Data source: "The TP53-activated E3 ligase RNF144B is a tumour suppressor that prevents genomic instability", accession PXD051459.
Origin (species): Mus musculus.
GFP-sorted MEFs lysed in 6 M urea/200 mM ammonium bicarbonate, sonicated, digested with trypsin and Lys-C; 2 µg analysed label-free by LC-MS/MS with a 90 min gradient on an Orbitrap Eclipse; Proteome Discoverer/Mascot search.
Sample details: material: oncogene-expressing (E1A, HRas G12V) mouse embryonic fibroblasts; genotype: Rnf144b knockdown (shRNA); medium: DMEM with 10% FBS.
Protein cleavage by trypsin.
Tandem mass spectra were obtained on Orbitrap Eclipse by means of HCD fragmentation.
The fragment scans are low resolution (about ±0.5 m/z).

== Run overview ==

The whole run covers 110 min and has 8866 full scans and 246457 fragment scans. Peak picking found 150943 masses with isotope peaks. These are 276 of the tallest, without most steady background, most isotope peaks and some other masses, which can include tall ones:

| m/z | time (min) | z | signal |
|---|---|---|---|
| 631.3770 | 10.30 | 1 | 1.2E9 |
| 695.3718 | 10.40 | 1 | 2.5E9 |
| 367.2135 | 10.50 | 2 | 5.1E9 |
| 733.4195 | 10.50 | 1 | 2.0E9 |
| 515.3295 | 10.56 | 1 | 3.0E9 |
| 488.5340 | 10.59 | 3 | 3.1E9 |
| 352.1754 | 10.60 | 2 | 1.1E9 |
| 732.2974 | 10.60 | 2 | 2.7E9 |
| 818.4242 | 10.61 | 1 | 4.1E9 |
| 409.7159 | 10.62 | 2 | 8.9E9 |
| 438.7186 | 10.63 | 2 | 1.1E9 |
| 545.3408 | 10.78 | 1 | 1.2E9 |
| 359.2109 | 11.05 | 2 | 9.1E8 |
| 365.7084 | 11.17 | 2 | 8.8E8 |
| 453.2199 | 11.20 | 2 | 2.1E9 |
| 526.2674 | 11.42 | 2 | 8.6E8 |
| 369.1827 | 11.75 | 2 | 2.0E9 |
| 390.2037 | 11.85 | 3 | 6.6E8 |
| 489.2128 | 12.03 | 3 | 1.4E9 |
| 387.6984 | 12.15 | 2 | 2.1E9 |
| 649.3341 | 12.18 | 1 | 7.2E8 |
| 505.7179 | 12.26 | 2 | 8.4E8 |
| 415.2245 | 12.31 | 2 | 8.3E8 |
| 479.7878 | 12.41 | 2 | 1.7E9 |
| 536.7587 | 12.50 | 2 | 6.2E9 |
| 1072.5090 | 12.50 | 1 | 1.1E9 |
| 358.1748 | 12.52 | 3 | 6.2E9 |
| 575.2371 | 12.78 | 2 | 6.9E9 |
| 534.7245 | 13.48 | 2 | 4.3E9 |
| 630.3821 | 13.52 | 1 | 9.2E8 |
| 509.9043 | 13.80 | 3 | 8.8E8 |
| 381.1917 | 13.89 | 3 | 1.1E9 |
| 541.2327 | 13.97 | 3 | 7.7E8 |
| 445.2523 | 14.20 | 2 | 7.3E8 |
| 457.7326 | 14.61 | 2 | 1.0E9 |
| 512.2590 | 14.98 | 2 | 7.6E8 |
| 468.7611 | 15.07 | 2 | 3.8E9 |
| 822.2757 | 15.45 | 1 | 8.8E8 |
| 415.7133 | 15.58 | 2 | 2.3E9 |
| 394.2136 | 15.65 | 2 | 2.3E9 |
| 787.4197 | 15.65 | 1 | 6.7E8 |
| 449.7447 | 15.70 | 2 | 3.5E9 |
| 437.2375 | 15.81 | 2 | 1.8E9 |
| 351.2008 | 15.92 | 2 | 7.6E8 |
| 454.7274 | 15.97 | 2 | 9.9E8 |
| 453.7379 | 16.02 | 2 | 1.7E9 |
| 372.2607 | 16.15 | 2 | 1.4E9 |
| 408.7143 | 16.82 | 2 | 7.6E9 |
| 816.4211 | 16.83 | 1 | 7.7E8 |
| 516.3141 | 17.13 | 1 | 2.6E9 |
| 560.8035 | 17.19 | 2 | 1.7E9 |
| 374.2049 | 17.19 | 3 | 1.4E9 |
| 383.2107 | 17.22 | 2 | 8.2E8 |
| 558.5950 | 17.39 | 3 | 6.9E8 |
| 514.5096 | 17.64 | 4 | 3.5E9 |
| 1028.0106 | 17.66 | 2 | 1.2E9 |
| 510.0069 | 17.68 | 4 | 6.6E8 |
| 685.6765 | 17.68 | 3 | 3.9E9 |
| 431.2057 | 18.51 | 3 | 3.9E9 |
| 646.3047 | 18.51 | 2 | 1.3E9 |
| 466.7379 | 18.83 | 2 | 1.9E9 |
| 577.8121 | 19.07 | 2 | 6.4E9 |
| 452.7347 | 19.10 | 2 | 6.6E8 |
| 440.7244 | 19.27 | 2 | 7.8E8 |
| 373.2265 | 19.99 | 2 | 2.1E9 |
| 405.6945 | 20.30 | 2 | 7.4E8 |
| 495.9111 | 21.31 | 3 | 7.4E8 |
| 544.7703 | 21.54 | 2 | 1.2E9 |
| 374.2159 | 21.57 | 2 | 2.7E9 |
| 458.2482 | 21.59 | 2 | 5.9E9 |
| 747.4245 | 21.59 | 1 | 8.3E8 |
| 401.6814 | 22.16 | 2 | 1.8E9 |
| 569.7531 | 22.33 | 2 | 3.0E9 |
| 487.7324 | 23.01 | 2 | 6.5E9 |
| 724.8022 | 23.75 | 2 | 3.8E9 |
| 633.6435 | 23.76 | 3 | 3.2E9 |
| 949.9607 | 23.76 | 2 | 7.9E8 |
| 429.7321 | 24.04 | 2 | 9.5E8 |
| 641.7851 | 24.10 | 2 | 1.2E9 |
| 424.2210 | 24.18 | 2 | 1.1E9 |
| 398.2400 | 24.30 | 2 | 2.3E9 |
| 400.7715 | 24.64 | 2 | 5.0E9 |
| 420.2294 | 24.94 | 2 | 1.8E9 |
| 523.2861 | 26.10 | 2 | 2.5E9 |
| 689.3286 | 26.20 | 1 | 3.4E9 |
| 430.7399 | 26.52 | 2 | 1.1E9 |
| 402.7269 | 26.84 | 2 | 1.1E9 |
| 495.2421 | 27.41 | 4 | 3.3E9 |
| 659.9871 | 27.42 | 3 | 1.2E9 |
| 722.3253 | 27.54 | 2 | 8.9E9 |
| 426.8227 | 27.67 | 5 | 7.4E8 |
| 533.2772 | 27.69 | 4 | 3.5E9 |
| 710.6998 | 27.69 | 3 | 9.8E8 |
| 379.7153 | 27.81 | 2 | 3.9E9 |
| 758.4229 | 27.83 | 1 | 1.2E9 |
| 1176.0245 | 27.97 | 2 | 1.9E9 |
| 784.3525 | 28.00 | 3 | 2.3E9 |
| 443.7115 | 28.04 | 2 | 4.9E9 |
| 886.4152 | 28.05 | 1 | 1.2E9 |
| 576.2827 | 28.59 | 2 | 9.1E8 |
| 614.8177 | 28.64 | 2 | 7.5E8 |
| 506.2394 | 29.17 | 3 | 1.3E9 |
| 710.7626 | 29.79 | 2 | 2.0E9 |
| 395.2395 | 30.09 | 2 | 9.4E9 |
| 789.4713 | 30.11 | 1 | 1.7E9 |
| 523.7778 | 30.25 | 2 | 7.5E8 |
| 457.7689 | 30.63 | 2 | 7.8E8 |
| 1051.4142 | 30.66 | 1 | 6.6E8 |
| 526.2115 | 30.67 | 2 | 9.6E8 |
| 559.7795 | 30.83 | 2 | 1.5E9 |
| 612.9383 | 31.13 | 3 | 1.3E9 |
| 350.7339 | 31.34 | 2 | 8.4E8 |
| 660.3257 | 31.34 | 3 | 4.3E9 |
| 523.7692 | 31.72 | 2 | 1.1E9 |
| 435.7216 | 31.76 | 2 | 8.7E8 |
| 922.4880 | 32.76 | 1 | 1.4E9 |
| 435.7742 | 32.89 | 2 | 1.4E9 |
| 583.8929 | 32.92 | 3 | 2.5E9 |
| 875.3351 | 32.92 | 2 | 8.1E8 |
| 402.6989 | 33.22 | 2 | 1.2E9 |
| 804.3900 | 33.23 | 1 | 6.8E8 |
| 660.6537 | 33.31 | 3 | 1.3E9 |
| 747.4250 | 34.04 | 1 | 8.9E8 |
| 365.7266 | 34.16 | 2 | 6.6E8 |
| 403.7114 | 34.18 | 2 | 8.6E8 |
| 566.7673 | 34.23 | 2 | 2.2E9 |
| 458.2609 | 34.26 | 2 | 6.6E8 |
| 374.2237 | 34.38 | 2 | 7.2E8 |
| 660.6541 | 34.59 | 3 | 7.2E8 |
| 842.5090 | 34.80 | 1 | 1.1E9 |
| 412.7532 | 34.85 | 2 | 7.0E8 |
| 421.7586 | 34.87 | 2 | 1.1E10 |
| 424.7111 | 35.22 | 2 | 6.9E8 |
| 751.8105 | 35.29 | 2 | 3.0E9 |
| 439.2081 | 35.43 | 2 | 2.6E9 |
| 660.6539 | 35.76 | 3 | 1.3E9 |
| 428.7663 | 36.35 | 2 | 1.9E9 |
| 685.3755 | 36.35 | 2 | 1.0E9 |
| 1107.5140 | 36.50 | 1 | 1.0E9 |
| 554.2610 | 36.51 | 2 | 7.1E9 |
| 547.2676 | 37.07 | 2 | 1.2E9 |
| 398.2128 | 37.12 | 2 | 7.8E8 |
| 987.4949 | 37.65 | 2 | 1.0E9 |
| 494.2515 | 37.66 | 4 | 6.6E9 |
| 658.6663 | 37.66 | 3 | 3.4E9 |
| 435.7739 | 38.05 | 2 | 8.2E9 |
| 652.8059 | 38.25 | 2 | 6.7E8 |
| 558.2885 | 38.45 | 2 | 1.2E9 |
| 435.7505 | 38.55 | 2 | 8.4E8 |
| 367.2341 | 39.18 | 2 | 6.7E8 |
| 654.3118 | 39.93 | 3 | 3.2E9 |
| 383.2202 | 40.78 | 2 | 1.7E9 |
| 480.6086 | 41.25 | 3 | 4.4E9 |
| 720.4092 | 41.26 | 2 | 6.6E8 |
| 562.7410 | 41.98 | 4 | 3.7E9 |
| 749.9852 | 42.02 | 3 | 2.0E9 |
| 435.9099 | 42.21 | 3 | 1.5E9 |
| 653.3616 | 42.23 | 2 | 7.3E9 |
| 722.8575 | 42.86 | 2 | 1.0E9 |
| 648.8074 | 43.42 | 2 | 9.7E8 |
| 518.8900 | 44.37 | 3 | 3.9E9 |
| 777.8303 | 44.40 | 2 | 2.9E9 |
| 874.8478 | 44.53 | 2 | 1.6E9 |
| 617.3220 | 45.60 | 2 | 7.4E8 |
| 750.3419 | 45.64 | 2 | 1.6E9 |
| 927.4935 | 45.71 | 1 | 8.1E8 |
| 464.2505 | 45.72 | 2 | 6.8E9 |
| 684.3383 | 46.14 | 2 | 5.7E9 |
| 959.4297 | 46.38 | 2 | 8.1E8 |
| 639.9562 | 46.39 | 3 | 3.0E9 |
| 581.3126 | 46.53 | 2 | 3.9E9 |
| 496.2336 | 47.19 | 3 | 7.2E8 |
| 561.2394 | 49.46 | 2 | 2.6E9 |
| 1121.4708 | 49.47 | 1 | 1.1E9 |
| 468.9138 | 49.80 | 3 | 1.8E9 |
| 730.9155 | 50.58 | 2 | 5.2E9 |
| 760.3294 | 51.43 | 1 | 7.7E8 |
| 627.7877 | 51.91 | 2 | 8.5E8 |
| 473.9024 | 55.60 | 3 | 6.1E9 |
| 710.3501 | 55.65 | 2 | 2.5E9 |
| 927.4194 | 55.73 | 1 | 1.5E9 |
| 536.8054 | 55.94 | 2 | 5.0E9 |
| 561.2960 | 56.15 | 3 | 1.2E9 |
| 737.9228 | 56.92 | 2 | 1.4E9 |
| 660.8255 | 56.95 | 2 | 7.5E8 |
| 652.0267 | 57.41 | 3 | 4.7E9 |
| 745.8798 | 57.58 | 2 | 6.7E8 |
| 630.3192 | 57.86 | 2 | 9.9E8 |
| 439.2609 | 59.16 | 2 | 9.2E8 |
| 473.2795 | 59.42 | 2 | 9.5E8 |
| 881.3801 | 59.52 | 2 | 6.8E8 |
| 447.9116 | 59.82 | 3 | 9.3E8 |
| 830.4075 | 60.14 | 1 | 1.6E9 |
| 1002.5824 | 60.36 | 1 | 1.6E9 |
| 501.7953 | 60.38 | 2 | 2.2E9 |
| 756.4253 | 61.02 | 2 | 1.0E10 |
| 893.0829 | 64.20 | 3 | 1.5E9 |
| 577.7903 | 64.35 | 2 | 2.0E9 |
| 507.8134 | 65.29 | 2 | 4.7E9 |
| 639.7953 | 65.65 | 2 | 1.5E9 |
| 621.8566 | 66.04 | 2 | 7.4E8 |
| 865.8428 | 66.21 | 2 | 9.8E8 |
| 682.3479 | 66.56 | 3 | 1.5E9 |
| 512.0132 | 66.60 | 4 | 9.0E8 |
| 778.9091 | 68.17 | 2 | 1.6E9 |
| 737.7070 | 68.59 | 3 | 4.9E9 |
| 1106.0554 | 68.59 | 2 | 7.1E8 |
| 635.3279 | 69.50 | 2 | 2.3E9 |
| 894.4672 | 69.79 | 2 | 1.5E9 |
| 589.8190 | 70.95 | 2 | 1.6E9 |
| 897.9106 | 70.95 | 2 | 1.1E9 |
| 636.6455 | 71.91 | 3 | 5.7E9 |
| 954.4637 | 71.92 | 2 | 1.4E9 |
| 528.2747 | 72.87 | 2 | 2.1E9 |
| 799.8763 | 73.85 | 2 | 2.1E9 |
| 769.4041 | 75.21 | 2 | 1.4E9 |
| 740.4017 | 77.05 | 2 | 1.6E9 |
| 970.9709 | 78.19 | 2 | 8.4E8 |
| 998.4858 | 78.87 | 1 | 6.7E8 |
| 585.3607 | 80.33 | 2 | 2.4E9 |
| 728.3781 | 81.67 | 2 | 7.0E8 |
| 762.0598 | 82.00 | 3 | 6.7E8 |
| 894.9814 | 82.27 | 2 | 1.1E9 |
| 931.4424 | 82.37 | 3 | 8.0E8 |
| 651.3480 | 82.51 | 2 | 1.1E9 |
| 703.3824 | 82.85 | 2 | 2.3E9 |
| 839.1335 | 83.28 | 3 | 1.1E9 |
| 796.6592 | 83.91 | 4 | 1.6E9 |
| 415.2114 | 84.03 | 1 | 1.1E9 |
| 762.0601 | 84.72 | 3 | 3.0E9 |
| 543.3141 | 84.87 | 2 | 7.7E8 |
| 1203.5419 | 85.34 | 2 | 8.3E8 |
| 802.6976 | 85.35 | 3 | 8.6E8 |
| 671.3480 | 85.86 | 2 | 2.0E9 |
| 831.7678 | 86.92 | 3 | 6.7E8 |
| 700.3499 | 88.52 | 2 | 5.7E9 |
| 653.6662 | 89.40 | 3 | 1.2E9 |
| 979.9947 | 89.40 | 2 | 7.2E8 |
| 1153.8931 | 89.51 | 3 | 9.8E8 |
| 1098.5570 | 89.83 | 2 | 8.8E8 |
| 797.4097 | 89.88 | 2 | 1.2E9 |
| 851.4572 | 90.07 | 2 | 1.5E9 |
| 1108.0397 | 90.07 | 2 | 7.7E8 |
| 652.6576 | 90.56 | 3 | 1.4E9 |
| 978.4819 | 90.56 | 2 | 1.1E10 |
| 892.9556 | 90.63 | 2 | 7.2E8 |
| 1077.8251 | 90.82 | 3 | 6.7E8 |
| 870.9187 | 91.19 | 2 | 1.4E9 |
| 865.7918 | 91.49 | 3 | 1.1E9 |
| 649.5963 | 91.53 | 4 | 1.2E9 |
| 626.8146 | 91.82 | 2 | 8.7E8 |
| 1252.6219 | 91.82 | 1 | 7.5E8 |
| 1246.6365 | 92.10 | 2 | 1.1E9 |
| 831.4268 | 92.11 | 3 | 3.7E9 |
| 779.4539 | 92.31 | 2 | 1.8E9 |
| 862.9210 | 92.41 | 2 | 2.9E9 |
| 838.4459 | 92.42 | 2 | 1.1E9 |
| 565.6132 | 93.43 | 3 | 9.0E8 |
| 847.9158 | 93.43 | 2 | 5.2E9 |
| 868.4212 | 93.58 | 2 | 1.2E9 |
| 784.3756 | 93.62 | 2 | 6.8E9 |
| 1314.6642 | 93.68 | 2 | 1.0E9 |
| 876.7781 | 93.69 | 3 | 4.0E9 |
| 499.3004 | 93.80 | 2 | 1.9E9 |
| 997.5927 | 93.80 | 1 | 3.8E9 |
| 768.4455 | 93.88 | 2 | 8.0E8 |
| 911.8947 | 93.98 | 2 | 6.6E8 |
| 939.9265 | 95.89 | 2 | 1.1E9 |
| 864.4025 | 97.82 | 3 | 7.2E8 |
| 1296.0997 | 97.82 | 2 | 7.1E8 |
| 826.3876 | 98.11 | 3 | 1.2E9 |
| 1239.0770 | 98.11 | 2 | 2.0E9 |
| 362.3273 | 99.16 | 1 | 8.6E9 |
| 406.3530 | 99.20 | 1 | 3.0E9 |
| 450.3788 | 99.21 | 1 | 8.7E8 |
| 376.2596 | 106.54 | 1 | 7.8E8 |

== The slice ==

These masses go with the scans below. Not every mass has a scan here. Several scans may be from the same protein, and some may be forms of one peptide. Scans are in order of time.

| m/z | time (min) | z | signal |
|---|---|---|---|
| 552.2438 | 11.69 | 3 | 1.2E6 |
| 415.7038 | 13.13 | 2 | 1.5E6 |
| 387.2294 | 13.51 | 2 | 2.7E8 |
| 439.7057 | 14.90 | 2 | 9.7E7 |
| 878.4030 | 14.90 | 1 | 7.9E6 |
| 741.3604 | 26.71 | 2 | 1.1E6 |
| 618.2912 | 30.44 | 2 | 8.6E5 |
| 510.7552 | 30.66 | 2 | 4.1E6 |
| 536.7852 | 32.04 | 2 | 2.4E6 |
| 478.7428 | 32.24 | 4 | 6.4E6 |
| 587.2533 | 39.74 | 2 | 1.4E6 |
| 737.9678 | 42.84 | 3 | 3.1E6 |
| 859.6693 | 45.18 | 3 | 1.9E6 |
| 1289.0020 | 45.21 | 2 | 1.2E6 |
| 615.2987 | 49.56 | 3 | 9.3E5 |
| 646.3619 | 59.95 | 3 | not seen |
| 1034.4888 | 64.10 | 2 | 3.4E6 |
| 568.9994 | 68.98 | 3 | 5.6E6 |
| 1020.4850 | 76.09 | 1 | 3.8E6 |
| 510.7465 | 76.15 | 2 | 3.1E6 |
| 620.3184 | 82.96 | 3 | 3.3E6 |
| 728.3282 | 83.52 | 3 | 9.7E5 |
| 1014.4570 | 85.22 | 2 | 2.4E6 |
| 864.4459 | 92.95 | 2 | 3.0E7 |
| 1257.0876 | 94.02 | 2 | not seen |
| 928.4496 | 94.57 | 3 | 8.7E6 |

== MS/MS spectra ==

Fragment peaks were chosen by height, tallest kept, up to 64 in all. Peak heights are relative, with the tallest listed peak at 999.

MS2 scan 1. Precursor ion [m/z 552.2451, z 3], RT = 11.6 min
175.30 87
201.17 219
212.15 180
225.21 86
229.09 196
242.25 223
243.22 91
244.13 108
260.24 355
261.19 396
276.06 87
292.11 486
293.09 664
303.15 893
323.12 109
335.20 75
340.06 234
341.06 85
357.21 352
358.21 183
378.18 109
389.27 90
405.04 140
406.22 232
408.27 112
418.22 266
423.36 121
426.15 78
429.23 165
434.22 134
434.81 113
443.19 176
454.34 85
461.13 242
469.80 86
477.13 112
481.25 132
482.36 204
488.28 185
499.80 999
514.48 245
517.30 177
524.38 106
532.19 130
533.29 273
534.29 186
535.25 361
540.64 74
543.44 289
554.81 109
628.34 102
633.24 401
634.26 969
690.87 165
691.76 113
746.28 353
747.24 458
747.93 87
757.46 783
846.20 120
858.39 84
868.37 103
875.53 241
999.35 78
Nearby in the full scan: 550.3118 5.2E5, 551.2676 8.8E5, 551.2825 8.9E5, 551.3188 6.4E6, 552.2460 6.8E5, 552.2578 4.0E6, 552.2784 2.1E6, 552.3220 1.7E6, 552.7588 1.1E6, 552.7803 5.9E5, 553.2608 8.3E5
Peak annotations: nothing assigned
Candidates, best first: no confident match

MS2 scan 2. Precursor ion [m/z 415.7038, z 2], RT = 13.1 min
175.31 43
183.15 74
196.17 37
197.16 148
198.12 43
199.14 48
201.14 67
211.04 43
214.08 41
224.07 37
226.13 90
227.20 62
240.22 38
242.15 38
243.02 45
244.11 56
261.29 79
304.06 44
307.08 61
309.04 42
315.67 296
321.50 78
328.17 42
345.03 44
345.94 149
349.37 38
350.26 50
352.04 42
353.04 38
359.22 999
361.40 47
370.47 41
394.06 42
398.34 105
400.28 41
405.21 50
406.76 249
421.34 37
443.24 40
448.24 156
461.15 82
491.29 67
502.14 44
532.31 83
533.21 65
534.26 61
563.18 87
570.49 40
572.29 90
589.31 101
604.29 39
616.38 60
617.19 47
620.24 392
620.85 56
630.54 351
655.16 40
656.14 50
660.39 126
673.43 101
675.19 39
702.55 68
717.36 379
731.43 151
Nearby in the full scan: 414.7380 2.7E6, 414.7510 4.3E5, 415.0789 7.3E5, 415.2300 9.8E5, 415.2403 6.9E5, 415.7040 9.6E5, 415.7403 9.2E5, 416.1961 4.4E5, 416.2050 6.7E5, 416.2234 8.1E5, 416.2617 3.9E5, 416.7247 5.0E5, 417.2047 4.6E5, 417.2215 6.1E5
Peak annotations: 183.15 = a2, 211.04 = b2, 240.22 = a3, 304.06 = y2, 359.22 = y7^2+, 406.76 = parent-H2O^2+, 448.24 = y4, 563.18 = y5, 620.24 = y6, 656.14 = b7, 717.36 = y7
Candidates, best first:
1) LPGDSGER 99%
Source protein: Tumor suppressor candidate gene 1 protein homolog (Tusc1, Q673H1)

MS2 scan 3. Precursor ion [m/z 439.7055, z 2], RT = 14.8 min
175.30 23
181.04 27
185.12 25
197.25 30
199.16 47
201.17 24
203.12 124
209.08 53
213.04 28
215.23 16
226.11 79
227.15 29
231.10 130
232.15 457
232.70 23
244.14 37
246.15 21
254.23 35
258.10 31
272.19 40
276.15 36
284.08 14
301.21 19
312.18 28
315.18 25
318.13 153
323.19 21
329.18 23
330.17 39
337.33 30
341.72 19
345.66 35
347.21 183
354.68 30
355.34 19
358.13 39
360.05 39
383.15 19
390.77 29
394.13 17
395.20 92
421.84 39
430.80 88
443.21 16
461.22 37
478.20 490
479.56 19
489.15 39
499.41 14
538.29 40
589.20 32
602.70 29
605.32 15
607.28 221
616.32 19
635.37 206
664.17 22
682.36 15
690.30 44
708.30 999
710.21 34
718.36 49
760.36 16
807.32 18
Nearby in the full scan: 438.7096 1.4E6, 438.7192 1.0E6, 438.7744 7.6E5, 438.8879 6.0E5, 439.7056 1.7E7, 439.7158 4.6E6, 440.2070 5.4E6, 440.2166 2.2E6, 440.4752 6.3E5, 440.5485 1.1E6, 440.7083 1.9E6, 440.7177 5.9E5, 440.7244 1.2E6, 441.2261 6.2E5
Peak annotations: 226.11 = b3-H2O, 244.14 = b3, 254.23 = y2-H2O, 272.19 = y2, 318.13 = y5^2+, 395.20 = y7-H2O^2+, 430.80 = parent-H2O^2+, 478.20 = b5, 589.20 = b6-H2O, 607.28 = b6, 635.37 = y5, 718.36 = y6-H2O
Candidates, best first:
1) AATM[Oxidation]SEPR 98%
Source protein: Pyrroline-5-carboxylate reductase 3 (Pycr3, Q9DCC4)

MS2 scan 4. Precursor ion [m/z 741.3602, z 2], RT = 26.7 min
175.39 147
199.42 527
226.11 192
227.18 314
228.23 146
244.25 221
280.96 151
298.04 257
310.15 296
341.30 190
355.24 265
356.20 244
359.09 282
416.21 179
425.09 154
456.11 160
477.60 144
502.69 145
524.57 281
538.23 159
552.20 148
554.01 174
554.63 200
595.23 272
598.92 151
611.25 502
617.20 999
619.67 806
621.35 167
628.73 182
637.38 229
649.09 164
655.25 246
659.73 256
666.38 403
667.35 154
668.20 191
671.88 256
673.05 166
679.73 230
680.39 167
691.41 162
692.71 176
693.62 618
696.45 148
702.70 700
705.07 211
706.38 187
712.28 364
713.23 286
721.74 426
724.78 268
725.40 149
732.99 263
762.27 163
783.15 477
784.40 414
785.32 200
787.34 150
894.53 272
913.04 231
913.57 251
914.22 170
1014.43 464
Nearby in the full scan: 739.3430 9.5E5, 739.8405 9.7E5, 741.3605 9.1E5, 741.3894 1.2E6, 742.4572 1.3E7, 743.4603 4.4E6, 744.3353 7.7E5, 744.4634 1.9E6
Peak annotations: 227.18 = b2, 310.15 = y2, 355.24 = b3, 425.09 = y3, 552.20 = b5-H2O, 655.25 = y5, 712.28 = y6, 783.15 = y7
Candidates, best first:
1) IIQNTEAGTEDYK 99%
Source protein: Rho guanine nucleotide exchange factor 18 (Arhgef18, Q6P9R4)

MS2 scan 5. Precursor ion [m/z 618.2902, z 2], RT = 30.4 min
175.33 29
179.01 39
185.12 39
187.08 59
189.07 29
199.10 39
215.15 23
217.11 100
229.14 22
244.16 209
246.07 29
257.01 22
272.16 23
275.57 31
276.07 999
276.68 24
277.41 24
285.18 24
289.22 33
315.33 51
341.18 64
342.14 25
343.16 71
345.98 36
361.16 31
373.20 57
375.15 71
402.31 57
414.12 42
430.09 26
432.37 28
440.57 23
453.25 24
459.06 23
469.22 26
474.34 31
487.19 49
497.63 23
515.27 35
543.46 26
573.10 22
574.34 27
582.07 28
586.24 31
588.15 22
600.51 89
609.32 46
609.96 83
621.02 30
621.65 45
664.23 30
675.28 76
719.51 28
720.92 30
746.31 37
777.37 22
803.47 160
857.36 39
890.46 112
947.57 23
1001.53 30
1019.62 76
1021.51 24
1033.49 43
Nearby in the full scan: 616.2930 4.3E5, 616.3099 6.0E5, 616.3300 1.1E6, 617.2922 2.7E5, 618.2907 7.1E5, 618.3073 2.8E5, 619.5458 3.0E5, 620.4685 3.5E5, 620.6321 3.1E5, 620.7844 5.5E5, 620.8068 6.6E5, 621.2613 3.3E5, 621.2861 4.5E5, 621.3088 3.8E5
Peak annotations: 189.07 = a2, 199.10 = b2-H2O, 217.11 = b2, 272.16 = y2-NH3, 289.22 = y2, 402.31 = y3, 515.27 = y4, 803.47 = y7, 890.46 = y8, 947.57 = b9, 1001.53 = y9-H2O, 1019.62 = y9, 1033.49 = a10
Candidates, best first:
1) TDESGAC[Carbamidomethyl]IINR 99%
Source protein: Potassium channel tetramerisation domain containing 18 (Kctd18, E0CZ26)

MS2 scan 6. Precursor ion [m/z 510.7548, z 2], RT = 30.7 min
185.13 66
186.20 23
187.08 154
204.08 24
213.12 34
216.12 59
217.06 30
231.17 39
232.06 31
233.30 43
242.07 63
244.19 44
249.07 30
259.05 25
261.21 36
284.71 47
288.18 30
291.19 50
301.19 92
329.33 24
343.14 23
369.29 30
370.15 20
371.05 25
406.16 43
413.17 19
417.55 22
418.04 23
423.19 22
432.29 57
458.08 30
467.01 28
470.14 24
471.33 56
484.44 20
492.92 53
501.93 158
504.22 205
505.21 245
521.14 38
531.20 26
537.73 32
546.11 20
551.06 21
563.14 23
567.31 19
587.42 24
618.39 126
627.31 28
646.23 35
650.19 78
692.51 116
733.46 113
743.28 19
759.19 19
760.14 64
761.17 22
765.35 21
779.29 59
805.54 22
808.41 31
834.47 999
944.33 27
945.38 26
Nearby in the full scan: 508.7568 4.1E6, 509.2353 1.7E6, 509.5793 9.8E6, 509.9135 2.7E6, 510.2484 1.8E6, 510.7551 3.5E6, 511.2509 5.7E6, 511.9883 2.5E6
Peak annotations: 187.08 = b2, 244.19 = y2, 288.18 = b3, 301.19 = y3, 432.29 = y4, 501.93 = parent-H2O^2+, 618.39 = y6, 733.46 = y7, 834.47 = y8
Candidates, best first:
1) SVTDSVMGPK 99%
Source protein: Apoptotic protease-activating factor 1 (Apaf1, O88879)

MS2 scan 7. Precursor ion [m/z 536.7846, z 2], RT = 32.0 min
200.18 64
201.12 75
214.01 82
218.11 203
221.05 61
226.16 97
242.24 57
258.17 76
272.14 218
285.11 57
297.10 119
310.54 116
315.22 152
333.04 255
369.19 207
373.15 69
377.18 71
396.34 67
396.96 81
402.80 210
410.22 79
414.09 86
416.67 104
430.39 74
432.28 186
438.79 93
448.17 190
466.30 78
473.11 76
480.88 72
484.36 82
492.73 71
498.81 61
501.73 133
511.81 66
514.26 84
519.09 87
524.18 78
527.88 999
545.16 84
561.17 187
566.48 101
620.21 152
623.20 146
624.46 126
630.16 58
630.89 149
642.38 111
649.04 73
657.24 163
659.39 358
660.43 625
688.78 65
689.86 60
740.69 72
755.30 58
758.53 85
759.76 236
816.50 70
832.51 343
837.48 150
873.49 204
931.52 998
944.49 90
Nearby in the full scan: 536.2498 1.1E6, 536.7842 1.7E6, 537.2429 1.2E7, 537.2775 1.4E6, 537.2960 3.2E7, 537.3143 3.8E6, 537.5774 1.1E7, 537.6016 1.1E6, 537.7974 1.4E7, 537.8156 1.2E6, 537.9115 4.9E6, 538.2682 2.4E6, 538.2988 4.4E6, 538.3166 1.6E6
Peak annotations: 201.12 = y2-NH3, 218.11 = y2, 297.10 = b3-H2O, 315.22 = b3 or y3-H2O, 333.04 = y3, 396.34 = b4-H2O, 414.09 = b4, 432.28 = y4, 527.88 = parent-H2O^2+, 545.16 = y5, 623.20 = b6-H2O, 642.38 = y6-NH3, 659.39 = y6, 758.53 = y7, 837.48 = b8-H2O, 873.49 = y8, 944.49 = y9
Candidates, best first:
1) QADVNLVN[Deamidated]AK 99%
Source protein: D-3-phosphoglycerate dehydrogenase (Phgdh, Q61753)

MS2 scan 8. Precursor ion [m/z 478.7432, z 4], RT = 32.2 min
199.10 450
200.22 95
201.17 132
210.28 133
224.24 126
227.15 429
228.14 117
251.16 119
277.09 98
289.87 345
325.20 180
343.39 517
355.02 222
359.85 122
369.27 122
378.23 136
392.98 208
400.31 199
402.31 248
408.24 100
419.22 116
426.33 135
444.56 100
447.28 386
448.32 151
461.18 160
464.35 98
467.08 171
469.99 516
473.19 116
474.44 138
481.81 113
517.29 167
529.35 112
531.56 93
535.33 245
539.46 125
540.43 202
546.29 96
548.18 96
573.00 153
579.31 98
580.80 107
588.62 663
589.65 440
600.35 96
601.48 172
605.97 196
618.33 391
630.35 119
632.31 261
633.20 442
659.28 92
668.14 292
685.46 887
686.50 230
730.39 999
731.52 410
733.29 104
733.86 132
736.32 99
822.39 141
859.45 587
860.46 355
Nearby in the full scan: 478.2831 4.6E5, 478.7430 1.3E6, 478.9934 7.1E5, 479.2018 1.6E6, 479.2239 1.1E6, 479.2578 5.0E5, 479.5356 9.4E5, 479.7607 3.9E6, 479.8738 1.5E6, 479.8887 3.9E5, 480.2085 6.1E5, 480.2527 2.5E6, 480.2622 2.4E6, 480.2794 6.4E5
Peak annotations: 224.24 = b4^2+, 289.87 = b5^2+, 325.20 = b6^2+, 343.39 = y6^2+, 402.31 = y3, 447.28 = b4, 448.32 = b4 isotope, 474.44 = parent-H2O^4+, 481.81 = b9^2+, 517.29 = y4, 540.43 = y9^2+, 588.62 = y5 or y10^2+, 668.14 = y12^2+, 685.46 = y6, 686.50 = y6 isotope, 736.32 = b7, 822.39 = y7
Candidates, best first:
1) PVLHMASPEQHPADLNR 99%
Source protein: Tyrosine-protein phosphatase non-receptor type 12 (Ptpn12, P35831)

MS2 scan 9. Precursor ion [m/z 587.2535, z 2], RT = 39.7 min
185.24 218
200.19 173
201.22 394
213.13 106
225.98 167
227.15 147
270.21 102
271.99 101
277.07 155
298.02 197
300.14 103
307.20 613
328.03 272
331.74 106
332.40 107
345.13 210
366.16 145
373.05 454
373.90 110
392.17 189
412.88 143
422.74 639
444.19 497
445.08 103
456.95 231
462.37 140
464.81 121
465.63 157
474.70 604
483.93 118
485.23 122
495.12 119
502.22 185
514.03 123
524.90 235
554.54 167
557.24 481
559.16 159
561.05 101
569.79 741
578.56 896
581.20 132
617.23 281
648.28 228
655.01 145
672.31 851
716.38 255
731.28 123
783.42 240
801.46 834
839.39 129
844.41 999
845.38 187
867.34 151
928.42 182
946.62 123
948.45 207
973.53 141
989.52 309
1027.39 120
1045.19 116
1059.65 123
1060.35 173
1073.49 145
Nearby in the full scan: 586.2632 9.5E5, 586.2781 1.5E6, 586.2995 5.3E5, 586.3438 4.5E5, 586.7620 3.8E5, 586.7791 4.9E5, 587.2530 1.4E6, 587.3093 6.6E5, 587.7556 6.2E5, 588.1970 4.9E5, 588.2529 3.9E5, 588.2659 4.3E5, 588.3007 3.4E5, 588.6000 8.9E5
Peak annotations: 225.98 = b2, 307.20 = y2, 345.13 = a3, 373.05 = b3, 373.90 = b3 isotope, 444.19 = y3, 445.08 = y3 isotope, 474.70 = y7^2+, 485.23 = b4-NH3, 502.22 = b4, 557.24 = y4, 578.56 = parent-H2O^2+, 617.23 = b5, 672.31 = y5, 801.46 = y6, 839.39 = a7, 867.34 = b7, 948.45 = y7, 1027.39 = b8
Candidates, best first:
1) [Gln->pyro-Glu]-QNFEDLHC[Carbamidomethyl]K 99%
Source protein: Rab GTPase-activating protein 1 (Rabgap1, A2AWA9)

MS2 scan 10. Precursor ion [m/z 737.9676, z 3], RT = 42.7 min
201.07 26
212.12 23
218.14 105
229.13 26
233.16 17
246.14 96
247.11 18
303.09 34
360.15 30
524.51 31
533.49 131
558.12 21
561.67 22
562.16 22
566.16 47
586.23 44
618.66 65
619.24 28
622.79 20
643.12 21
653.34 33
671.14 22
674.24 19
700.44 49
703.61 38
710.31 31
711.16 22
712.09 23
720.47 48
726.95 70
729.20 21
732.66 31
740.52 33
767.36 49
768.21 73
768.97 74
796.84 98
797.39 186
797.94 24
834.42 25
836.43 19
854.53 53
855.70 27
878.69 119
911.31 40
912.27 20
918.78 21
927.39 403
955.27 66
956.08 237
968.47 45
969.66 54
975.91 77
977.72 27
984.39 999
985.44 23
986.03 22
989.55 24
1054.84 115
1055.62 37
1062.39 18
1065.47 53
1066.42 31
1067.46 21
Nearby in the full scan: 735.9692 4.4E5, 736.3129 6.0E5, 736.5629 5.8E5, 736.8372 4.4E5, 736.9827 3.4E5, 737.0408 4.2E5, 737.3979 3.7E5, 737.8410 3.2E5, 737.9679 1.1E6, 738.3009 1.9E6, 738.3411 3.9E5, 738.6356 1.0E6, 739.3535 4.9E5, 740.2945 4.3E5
Peak annotations: 797.39 = b14^2+, 984.39 = y17^2+, 989.55 = y8
Candidates, best first:
1) DEGSDIDDEDMEELLNDTR as its M+1 isotope 98%
Source protein: ATP-dependent RNA helicase DDX55 (Ddx55, Q6ZPL9)

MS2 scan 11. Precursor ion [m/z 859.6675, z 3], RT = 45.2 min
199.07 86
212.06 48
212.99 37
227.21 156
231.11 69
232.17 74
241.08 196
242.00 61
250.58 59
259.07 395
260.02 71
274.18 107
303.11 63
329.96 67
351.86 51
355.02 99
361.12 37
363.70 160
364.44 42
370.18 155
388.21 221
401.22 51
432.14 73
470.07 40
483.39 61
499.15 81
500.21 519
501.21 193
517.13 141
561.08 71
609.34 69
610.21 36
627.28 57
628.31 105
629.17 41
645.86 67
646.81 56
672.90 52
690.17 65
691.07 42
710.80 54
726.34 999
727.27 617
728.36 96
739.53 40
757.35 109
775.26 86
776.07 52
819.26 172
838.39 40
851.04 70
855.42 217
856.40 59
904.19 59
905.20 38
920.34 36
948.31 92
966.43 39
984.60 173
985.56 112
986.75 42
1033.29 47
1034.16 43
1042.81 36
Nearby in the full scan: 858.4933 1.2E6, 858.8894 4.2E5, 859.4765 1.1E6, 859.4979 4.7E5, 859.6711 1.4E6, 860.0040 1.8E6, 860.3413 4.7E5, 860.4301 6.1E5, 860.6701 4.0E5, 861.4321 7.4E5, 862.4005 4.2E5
Peak annotations: 232.17 = b2, 274.18 = y2, 303.11 = b3, 363.70 = y6^2+, 432.14 = b4, 500.21 = y4, 501.21 = y4 isotope, 690.17 = b6, 726.34 = y6, 727.27 = y6 isotope, 819.26 = b7, 838.39 = y7-NH3, 855.42 = y7, 856.40 = y7 isotope, 920.34 = a8, 948.31 = b8, 984.60 = y8, 985.56 = y8 isotope
Candidates, best first:
1) AC[Carbamidomethyl]AEEEEEEEEEEEEPEPERV 99%
Source protein: Methyl-CpG-binding domain protein 3 (Mbd3, Q9Z2D8)

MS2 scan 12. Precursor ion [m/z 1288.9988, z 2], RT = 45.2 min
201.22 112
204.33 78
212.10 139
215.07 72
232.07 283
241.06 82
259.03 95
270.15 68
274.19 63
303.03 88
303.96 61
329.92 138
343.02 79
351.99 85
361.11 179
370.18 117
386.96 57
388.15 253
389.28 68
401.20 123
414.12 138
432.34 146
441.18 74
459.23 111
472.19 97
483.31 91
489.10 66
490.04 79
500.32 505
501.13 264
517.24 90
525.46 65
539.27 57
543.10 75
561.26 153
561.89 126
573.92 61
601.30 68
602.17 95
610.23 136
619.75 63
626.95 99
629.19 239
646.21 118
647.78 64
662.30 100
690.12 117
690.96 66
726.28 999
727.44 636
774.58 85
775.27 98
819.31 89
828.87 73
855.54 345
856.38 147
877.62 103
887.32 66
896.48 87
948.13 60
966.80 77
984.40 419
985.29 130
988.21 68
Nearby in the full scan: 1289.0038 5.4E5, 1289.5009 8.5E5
Same neutral mass as scan 11, in a different charge state and at about the same time. Shared peaks include that scan's b6, b7, b8, y2, y4, y6, y7 and y8.
Peak annotations: 232.07 = b2, 274.19 = y2, 303.03 = b3, 414.12 = b4-H2O, 432.34 = b4, 483.31 = y4-NH3, 500.32 = y4, 543.10 = b5-H2O, 561.26 = b5, 629.19 = y5, 662.30 = a6, 690.12 = b6, 690.96 = b6 isotope, 726.28 = y6, 819.31 = b7, 855.54 = y7, 856.38 = y7 isotope, 948.13 = b8, 984.40 = y8, 985.29 = y8 isotope
Candidates, best first:
1) AC[Carbamidomethyl]AEEEEEEEEEEEEPEPERV 99%
Source protein: Methyl-CpG-binding domain protein 3 (Mbd3, Q9Z2D8)

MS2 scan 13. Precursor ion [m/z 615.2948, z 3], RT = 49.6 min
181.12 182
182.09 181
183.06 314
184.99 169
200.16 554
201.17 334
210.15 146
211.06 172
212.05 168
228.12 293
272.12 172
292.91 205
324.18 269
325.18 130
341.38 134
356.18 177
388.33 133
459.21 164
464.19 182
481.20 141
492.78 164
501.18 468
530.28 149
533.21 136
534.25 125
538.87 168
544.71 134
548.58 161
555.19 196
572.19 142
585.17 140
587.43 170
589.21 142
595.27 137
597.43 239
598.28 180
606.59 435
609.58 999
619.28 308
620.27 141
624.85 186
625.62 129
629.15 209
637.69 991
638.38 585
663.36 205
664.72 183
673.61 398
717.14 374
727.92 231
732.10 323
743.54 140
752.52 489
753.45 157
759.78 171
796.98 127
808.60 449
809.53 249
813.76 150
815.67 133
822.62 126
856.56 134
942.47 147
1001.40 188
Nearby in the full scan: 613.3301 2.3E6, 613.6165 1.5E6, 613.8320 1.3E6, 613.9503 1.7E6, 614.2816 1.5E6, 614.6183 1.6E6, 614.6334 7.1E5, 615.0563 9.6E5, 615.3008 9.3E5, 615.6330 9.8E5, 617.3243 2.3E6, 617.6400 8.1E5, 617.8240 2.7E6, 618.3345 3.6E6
Peak annotations: 200.16 = a2, 210.15 = b2-H2O, 211.06 = b2-NH3, 228.12 = b2, 324.18 = b3-NH3, 341.38 = b3, 459.21 = y3, 481.20 = b5-H2O or y7^2+, 538.87 = y8^2+, 589.21 = y9^2+, 609.58 = parent-H2O^3+, 619.28 = y4, 620.27 = y4 isotope, 637.69 = y10^2+, 673.61 = y11^2+, 717.14 = y12^2+, 732.10 = y5, 752.52 = y13^2+, 808.60 = y14^2+
Candidates, best first:
1) QVLASAPTDNN[Deamidated]LC[Carbamidomethyl]HFR 55%
2) QVLASAPTDN[Deamidated]NLC[Carbamidomethyl]HFR 40%
Source protein: Pyrroline-5-carboxylate reductase 3 (Pycr3, Q9DCC4)

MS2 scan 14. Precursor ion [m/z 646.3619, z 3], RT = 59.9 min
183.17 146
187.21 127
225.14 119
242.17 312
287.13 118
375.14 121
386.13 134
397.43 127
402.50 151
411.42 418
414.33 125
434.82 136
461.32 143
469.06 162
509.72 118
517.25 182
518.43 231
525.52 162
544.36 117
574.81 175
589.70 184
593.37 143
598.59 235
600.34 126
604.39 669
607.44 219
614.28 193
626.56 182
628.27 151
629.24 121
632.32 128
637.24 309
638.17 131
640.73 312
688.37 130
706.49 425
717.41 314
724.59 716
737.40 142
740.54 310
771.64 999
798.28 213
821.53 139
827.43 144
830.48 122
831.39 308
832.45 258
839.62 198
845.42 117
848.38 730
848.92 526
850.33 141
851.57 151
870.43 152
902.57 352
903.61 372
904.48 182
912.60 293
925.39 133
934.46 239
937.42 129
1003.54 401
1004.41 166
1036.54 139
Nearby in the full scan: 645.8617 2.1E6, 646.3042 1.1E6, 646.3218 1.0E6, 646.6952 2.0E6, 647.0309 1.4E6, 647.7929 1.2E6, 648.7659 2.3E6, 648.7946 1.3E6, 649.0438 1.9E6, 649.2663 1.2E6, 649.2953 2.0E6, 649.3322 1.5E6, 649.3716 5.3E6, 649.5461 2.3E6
Peak annotations: 375.14 = y3, 411.42 = b8^2+, 517.25 = y5, 518.43 = b10^2+, 593.37 = b6-H2O, 604.39 = y6, 607.44 = y12^2+, 640.73 = parent-H2O^3+, 717.41 = y7, 737.40 = b15-H2O^2+, 821.53 = b8, 831.39 = b17^2+, 845.42 = y8, 902.57 = y9, 934.46 = b9, 1003.54 = y10, 1004.41 = y10 isotope
Candidates, best first:
1) ALHTSTLPITGQLSAAVEK 99%
Source protein: Methyl-CpG-binding domain protein 3 (Mbd3, Q9Z2D8)

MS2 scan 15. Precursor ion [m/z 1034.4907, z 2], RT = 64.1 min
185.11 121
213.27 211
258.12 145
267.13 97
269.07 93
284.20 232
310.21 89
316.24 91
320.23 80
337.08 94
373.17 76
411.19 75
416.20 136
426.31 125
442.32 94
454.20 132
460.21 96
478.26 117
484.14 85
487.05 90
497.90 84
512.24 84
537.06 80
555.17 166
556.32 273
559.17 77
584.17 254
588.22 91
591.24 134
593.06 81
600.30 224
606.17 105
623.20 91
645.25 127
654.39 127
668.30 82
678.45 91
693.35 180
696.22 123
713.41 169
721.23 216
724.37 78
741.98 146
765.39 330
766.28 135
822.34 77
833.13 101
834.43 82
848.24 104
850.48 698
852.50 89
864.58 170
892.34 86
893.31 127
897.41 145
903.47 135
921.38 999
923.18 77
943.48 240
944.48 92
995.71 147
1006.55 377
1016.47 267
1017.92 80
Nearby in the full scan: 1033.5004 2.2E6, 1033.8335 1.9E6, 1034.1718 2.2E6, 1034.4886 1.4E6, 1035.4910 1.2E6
Peak annotations: 185.11 = b2, 454.20 = b5-NH3, 460.21 = y4-H2O, 478.26 = y4, 591.24 = y5, 600.30 = b6, 678.45 = y6, 696.22 = b7-NH3, 713.41 = b7, 765.39 = y7, 766.28 = y7 isotope, 864.58 = y8, 897.41 = b9-H2O, 995.71 = y9
Candidates, best first:
1) IADGNEITTGTMVSSIDSEK 90%
Source protein: Tyrosine-protein phosphatase non-receptor type 12 (Ptpn12, P35831)

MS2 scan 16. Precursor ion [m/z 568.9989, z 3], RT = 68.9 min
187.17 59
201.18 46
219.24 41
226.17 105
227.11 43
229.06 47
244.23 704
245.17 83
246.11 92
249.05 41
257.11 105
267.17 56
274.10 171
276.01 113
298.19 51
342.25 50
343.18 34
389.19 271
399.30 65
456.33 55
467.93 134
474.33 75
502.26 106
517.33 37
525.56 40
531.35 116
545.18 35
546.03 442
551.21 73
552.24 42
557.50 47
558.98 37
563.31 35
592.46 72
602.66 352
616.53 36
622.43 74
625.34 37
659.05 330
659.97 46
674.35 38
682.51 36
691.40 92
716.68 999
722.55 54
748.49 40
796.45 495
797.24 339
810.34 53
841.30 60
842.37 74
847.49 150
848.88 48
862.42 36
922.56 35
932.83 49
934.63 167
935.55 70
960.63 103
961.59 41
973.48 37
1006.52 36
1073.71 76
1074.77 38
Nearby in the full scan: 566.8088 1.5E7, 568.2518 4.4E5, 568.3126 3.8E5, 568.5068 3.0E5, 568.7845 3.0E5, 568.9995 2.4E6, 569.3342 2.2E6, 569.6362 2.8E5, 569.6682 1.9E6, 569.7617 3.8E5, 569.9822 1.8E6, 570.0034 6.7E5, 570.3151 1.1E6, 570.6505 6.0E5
Peak annotations: 226.17 = y2-H2O, 244.23 = y2, 246.11 = a2, 257.11 = b2-NH3, 274.10 = b2, 389.19 = b3, 456.33 = y4, 467.93 = y8^2+, 502.26 = b4, 517.33 = y9^2+, 531.35 = y14^3+, 546.03 = y10^2+, 602.66 = y11^2+, 625.34 = b11^2+, 659.05 = y12^2+, 716.68 = y13^2+, 796.45 = y14^2+, 934.63 = y8, 935.55 = y8 isotope, 1073.71 = y10-NH3, 1074.77 = y10-NH3 isotope
Candidates, best first:
1) LC[Carbamidomethyl]DLLGVPRPQLVPK 99%
Source protein: Tubulin-specific chaperone D (Tbcd, Q8BYA0)

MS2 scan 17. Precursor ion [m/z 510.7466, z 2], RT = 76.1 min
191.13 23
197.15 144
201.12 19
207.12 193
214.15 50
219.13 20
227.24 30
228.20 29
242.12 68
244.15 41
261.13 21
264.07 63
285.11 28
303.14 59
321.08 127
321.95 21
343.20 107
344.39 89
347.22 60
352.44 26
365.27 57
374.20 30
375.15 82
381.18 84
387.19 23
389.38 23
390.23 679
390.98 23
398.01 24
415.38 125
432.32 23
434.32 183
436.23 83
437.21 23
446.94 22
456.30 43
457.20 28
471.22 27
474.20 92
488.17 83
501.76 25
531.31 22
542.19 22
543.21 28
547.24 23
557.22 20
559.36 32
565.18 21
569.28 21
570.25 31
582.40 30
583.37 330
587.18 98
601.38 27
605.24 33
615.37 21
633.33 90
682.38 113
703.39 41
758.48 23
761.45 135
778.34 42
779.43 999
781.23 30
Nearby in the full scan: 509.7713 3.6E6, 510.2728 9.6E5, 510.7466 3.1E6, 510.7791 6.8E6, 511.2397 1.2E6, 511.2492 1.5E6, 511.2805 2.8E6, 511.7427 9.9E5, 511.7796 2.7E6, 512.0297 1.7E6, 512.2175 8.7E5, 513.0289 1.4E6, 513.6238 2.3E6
Peak annotations: 197.15 = b2-NH3, 207.12 = y2, 214.15 = b2, 264.07 = y3, 303.14 = y4-H2O, 321.08 = y4, 343.20 = b3, 434.32 = y5, 456.30 = b4-H2O, 474.20 = b4, 547.24 = y6, 569.28 = b5-H2O, 570.25 = b5-NH3, 587.18 = b5, 682.38 = b6-H2O
Candidates, best first:
1) VNEMIIGGGM 99%
Source protein: Phosphoglycerate kinase 1 (Pgk1, P09411)

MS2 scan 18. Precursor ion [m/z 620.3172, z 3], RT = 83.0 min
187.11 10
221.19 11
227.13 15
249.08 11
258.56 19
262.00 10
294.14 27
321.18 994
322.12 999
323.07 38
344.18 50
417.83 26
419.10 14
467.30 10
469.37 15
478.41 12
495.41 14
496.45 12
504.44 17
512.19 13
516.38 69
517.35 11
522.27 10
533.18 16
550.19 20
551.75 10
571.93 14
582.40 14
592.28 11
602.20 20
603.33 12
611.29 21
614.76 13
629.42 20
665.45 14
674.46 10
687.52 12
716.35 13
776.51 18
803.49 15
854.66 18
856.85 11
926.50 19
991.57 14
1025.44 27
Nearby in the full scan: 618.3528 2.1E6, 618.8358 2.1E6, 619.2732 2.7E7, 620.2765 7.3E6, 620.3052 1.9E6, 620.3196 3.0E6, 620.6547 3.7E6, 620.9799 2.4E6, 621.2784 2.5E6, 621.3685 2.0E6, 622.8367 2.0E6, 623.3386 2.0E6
Peak annotations: 344.18 = b6^2+, 417.83 = b7^2+, 550.19 = b5, 1025.44 = y9
Candidates, best first:
1) HADILHFVDDLAHLDK 85%
2) something else 15%
Source protein: Protein diaphanous homolog 3 (Diaph3, Q9Z207)

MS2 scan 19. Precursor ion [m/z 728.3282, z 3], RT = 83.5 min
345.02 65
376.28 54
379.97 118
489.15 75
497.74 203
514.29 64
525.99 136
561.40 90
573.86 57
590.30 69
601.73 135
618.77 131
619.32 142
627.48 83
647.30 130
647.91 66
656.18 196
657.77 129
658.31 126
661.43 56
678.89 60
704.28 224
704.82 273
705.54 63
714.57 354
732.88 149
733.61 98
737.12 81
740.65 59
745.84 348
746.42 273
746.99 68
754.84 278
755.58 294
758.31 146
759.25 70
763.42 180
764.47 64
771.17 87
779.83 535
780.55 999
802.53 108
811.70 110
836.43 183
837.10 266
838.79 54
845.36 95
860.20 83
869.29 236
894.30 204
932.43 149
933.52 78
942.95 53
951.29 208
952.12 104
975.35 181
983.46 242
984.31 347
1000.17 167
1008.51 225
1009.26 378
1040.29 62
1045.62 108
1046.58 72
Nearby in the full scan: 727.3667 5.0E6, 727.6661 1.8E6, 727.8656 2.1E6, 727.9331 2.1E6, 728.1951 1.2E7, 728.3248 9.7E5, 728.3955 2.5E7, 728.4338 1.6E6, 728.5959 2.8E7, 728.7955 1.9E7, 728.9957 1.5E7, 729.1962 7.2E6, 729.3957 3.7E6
Peak annotations: 376.28 = y3, 561.40 = y5, 656.18 = y12^2+, 658.31 = y6, 758.31 = b7, 759.25 = b7 isotope, 763.42 = b14^2+
Candidates, best first:
1) EDLEGLTNSQGSYMPQGNSR 90%
Source protein: RIMS-binding protein 3 (Rimbp3, Q3V0F0)

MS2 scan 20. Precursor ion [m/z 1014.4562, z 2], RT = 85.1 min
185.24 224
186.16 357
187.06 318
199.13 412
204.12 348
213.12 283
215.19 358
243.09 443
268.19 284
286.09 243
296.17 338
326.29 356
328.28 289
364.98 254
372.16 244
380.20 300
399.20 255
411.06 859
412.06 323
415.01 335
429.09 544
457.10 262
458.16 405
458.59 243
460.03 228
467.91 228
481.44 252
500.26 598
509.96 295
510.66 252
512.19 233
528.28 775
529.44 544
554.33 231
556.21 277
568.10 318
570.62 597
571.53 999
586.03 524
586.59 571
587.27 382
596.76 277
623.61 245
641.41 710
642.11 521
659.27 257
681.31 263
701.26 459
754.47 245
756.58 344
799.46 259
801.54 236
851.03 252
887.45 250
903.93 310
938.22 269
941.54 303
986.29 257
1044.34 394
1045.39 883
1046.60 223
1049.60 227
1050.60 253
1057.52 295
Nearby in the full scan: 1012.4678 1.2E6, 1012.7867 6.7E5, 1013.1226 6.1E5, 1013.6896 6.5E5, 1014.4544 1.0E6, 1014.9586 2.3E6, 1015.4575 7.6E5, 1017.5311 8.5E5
Peak annotations: 215.19 = a2, 243.09 = b2, 286.09 = a3 or y2-H2O, 296.17 = b3-H2O, 411.06 = b4-H2O, 412.06 = b4-H2O isotope, 429.09 = b4, 458.16 = y4, 528.28 = b5, 571.53 = y10^2+, 586.03 = y5, 641.41 = b6, 701.26 = y6, 754.47 = b7-H2O, 887.45 = b8, 1044.34 = y9
Candidates, best first:
1) ELADVLMDPPMDDQPGER 99%
Source protein: Rab GTPase-activating protein 1 (Rabgap1, A2AWA9)

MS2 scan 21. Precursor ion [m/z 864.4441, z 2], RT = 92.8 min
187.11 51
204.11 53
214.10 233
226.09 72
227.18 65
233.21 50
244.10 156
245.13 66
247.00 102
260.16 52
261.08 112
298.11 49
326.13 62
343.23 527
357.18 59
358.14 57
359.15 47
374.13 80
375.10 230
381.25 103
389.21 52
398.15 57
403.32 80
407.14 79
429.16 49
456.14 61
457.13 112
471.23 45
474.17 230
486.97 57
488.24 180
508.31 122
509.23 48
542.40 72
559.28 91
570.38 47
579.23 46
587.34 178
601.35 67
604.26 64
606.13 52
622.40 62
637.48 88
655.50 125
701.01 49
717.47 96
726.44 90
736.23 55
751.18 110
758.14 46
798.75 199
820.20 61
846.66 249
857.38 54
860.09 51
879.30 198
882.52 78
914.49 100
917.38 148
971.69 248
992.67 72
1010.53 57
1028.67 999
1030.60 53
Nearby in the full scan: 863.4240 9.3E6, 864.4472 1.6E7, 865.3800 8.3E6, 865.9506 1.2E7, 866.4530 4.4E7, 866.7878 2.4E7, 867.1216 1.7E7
Relative to scan 17, the neutral mass is about 707.40 Da heavier. The peaks in common include that scan's b2, b3, b4 and b5. Moved by the same mass: that scan's y2 to 914.49 (y8 here), y4 to 1028.67 (y10 here).
Peak annotations: 214.10 = b2, 260.16 = y2, 326.13 = b3-NH3, 343.23 = b3, 389.21 = y3-H2O, 456.14 = b4-H2O, 457.13 = b4-NH3, 474.17 = b4, 508.31 = y4, 509.23 = y4 isotope, 559.28 = a5, 570.38 = b5-NH3, 587.34 = b5, 637.48 = y5-H2O, 655.50 = y5, 726.44 = y6, 857.38 = y7, 914.49 = y8, 1010.53 = y10-H2O, 1028.67 = y10
Candidates, best first:
1) VNEMIIGGGMAFTFLK 99%
Source protein: Phosphoglycerate kinase 1 (Pgk1, P09411)

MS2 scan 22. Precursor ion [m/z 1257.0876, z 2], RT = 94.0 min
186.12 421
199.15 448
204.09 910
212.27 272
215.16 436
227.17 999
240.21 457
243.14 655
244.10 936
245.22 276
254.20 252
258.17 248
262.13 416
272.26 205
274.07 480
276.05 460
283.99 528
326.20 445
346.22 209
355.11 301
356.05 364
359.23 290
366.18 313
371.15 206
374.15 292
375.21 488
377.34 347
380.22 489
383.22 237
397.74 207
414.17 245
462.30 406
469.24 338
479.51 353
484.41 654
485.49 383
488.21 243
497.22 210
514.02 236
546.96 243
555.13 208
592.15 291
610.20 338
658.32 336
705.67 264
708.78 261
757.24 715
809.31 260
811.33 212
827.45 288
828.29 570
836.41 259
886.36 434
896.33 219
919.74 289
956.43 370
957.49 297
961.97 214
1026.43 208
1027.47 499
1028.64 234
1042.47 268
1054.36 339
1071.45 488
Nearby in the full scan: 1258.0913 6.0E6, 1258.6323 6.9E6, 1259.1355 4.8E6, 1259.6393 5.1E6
Peak annotations: 258.17 = b2-H2O, 262.13 = y2, 276.05 = b2, 375.21 = y3, 414.17 = b4-H2O, 488.21 = y4, 658.32 = b6, 757.24 = b7, 886.36 = b8, 1071.45 = b10
Candidates, best first:
1) DC[Carbamidomethyl]VGPEVENAC[Carbamidomethyl]ANPAAGTVILLEN 90%
Source protein: Phosphoglycerate kinase 1 (Pgk1, P09411)

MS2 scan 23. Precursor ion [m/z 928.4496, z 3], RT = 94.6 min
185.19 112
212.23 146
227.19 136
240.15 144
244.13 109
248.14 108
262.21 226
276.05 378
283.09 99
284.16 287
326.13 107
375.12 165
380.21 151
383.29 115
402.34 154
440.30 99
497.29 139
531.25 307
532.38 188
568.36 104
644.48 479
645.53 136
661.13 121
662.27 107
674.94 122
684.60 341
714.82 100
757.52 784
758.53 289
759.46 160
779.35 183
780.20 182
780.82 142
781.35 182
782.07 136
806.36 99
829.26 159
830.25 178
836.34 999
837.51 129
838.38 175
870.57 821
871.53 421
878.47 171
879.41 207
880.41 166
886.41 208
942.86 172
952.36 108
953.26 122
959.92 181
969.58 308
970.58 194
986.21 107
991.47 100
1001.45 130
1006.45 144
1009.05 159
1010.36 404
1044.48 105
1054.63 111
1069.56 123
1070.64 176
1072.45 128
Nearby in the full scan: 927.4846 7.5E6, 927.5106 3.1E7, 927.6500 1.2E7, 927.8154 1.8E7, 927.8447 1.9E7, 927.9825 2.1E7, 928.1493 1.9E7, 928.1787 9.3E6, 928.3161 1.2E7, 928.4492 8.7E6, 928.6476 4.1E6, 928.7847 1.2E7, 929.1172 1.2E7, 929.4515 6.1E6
Peak annotations: 248.14 = a2, 276.05 = b2, 375.12 = b3, 402.34 = y3, 531.25 = y4, 644.48 = y5, 645.53 = y5 isotope, 757.52 = y6, 758.53 = y6 isotope, 870.57 = y7, 871.53 = y7 isotope, 886.41 = b8, 969.58 = y8, 970.58 = y8 isotope, 1001.45 = b9, 1044.48 = a10, 1070.64 = y9, 1072.45 = b10
Candidates, best first:
1) DC[Carbamidomethyl]VGPEVEN[Deamidated]AC[Carbamidomethyl]ANPAAGTVILLENLR 80%
2) something else 20%
Source protein: Phosphoglycerate kinase 1 (Pgk1, P09411), if the peptide is right

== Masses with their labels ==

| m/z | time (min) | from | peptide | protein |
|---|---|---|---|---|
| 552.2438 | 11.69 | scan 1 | no label | - |
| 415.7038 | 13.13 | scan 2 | LPGDSGER | Tusc1 |
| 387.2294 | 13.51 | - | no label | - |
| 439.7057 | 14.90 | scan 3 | AATM[Oxidation]SEPR | Pycr3 |
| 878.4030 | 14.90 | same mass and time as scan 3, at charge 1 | AATM[Oxidation]SEPR | Pycr3 |
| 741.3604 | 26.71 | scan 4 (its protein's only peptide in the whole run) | IIQNTEAGTEDYK | Arhgef18 (rests on one peptide) |
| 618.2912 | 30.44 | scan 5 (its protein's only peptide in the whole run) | TDESGAC[Carbamidomethyl]IINR | Kctd18 (rests on one peptide) |
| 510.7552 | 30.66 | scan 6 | SVTDSVMGPK | Apaf1 |
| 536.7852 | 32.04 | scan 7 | QADVNLVN[Deamidated]AK | Phgdh |
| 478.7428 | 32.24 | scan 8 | PVLHMASPEQHPADLNR | Ptpn12 |
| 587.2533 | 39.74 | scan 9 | [Gln->pyro-Glu]-QNFEDLHC[Carbamidomethyl]K | Rabgap1 |
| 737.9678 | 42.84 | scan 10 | DEGSDIDDEDMEELLNDTR as its M+1 isotope | Ddx55 |
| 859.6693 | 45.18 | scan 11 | AC[Carbamidomethyl]AEEEEEEEEEEEEPEPERV | Mbd3 |
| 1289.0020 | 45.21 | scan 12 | AC[Carbamidomethyl]AEEEEEEEEEEEEPEPERV | Mbd3 |
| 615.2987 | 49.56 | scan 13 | QVLASAPTDNN[Deamidated]LC[Carbamidomethyl]HFR (site uncertain) | Pycr3 |
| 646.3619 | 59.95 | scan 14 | ALHTSTLPITGQLSAAVEK | Mbd3 |
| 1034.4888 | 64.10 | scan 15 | IADGNEITTGTMVSSIDSEK | Ptpn12 |
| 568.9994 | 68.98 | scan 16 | LC[Carbamidomethyl]DLLGVPRPQLVPK | Tbcd |
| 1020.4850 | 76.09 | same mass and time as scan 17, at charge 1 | VNEMIIGGGM | Pgk1 |
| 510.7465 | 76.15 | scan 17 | VNEMIIGGGM | Pgk1 |
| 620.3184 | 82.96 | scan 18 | HADILHFVDDLAHLDK | Diaph3 |
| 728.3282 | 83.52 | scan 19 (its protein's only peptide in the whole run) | EDLEGLTNSQGSYMPQGNSR | Rimbp3 (rests on one peptide) |
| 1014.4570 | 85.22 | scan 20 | ELADVLMDPPMDDQPGER | Rabgap1 |
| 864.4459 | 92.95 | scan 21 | VNEMIIGGGMAFTFLK | Pgk1 |
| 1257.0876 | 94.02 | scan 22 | DC[Carbamidomethyl]VGPEVENAC[Carbamidomethyl]ANPAAGTVILLEN | Pgk1 |
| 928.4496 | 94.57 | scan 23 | DC[Carbamidomethyl]VGPEVEN[Deamidated]AC[Carbamidomethyl]ANPAAGTVILLENLR (uncertain) | Pgk1, if the peptide is right |

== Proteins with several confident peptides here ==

- Scans 3 and 13: 2 peptides of Pyrroline-5-carboxylate reductase 3 (Pycr3, Q9DCC4). These scans cover residues 2-9 and 37-52 of its 274 residues.
- Scans 8 and 15: 2 peptides of Tyrosine-protein phosphatase non-receptor type 12 (Ptpn12, P35831). These scans cover residues 309-328 and 390-406 of its 775 residues.
- Scans 9 and 20: 2 peptides of Rab GTPase-activating protein 1 (Rabgap1, A2AWA9). These scans cover residues 63-80 and 681-689 of its 1064 residues.
- Scans 11, 12 and 14: 2 peptides of Methyl-CpG-binding domain protein 3 (Mbd3, Q9Z2D8). These scans cover residues 184-202 and 265-285 of its 285 residues.
- Scans 17, 21 and 22: 3 peptides of Phosphoglycerate kinase 1 (Pgk1, P09411). These scans cover residues 98-121 and 231-246 of its 417 residues. Scan 23 may belong here too.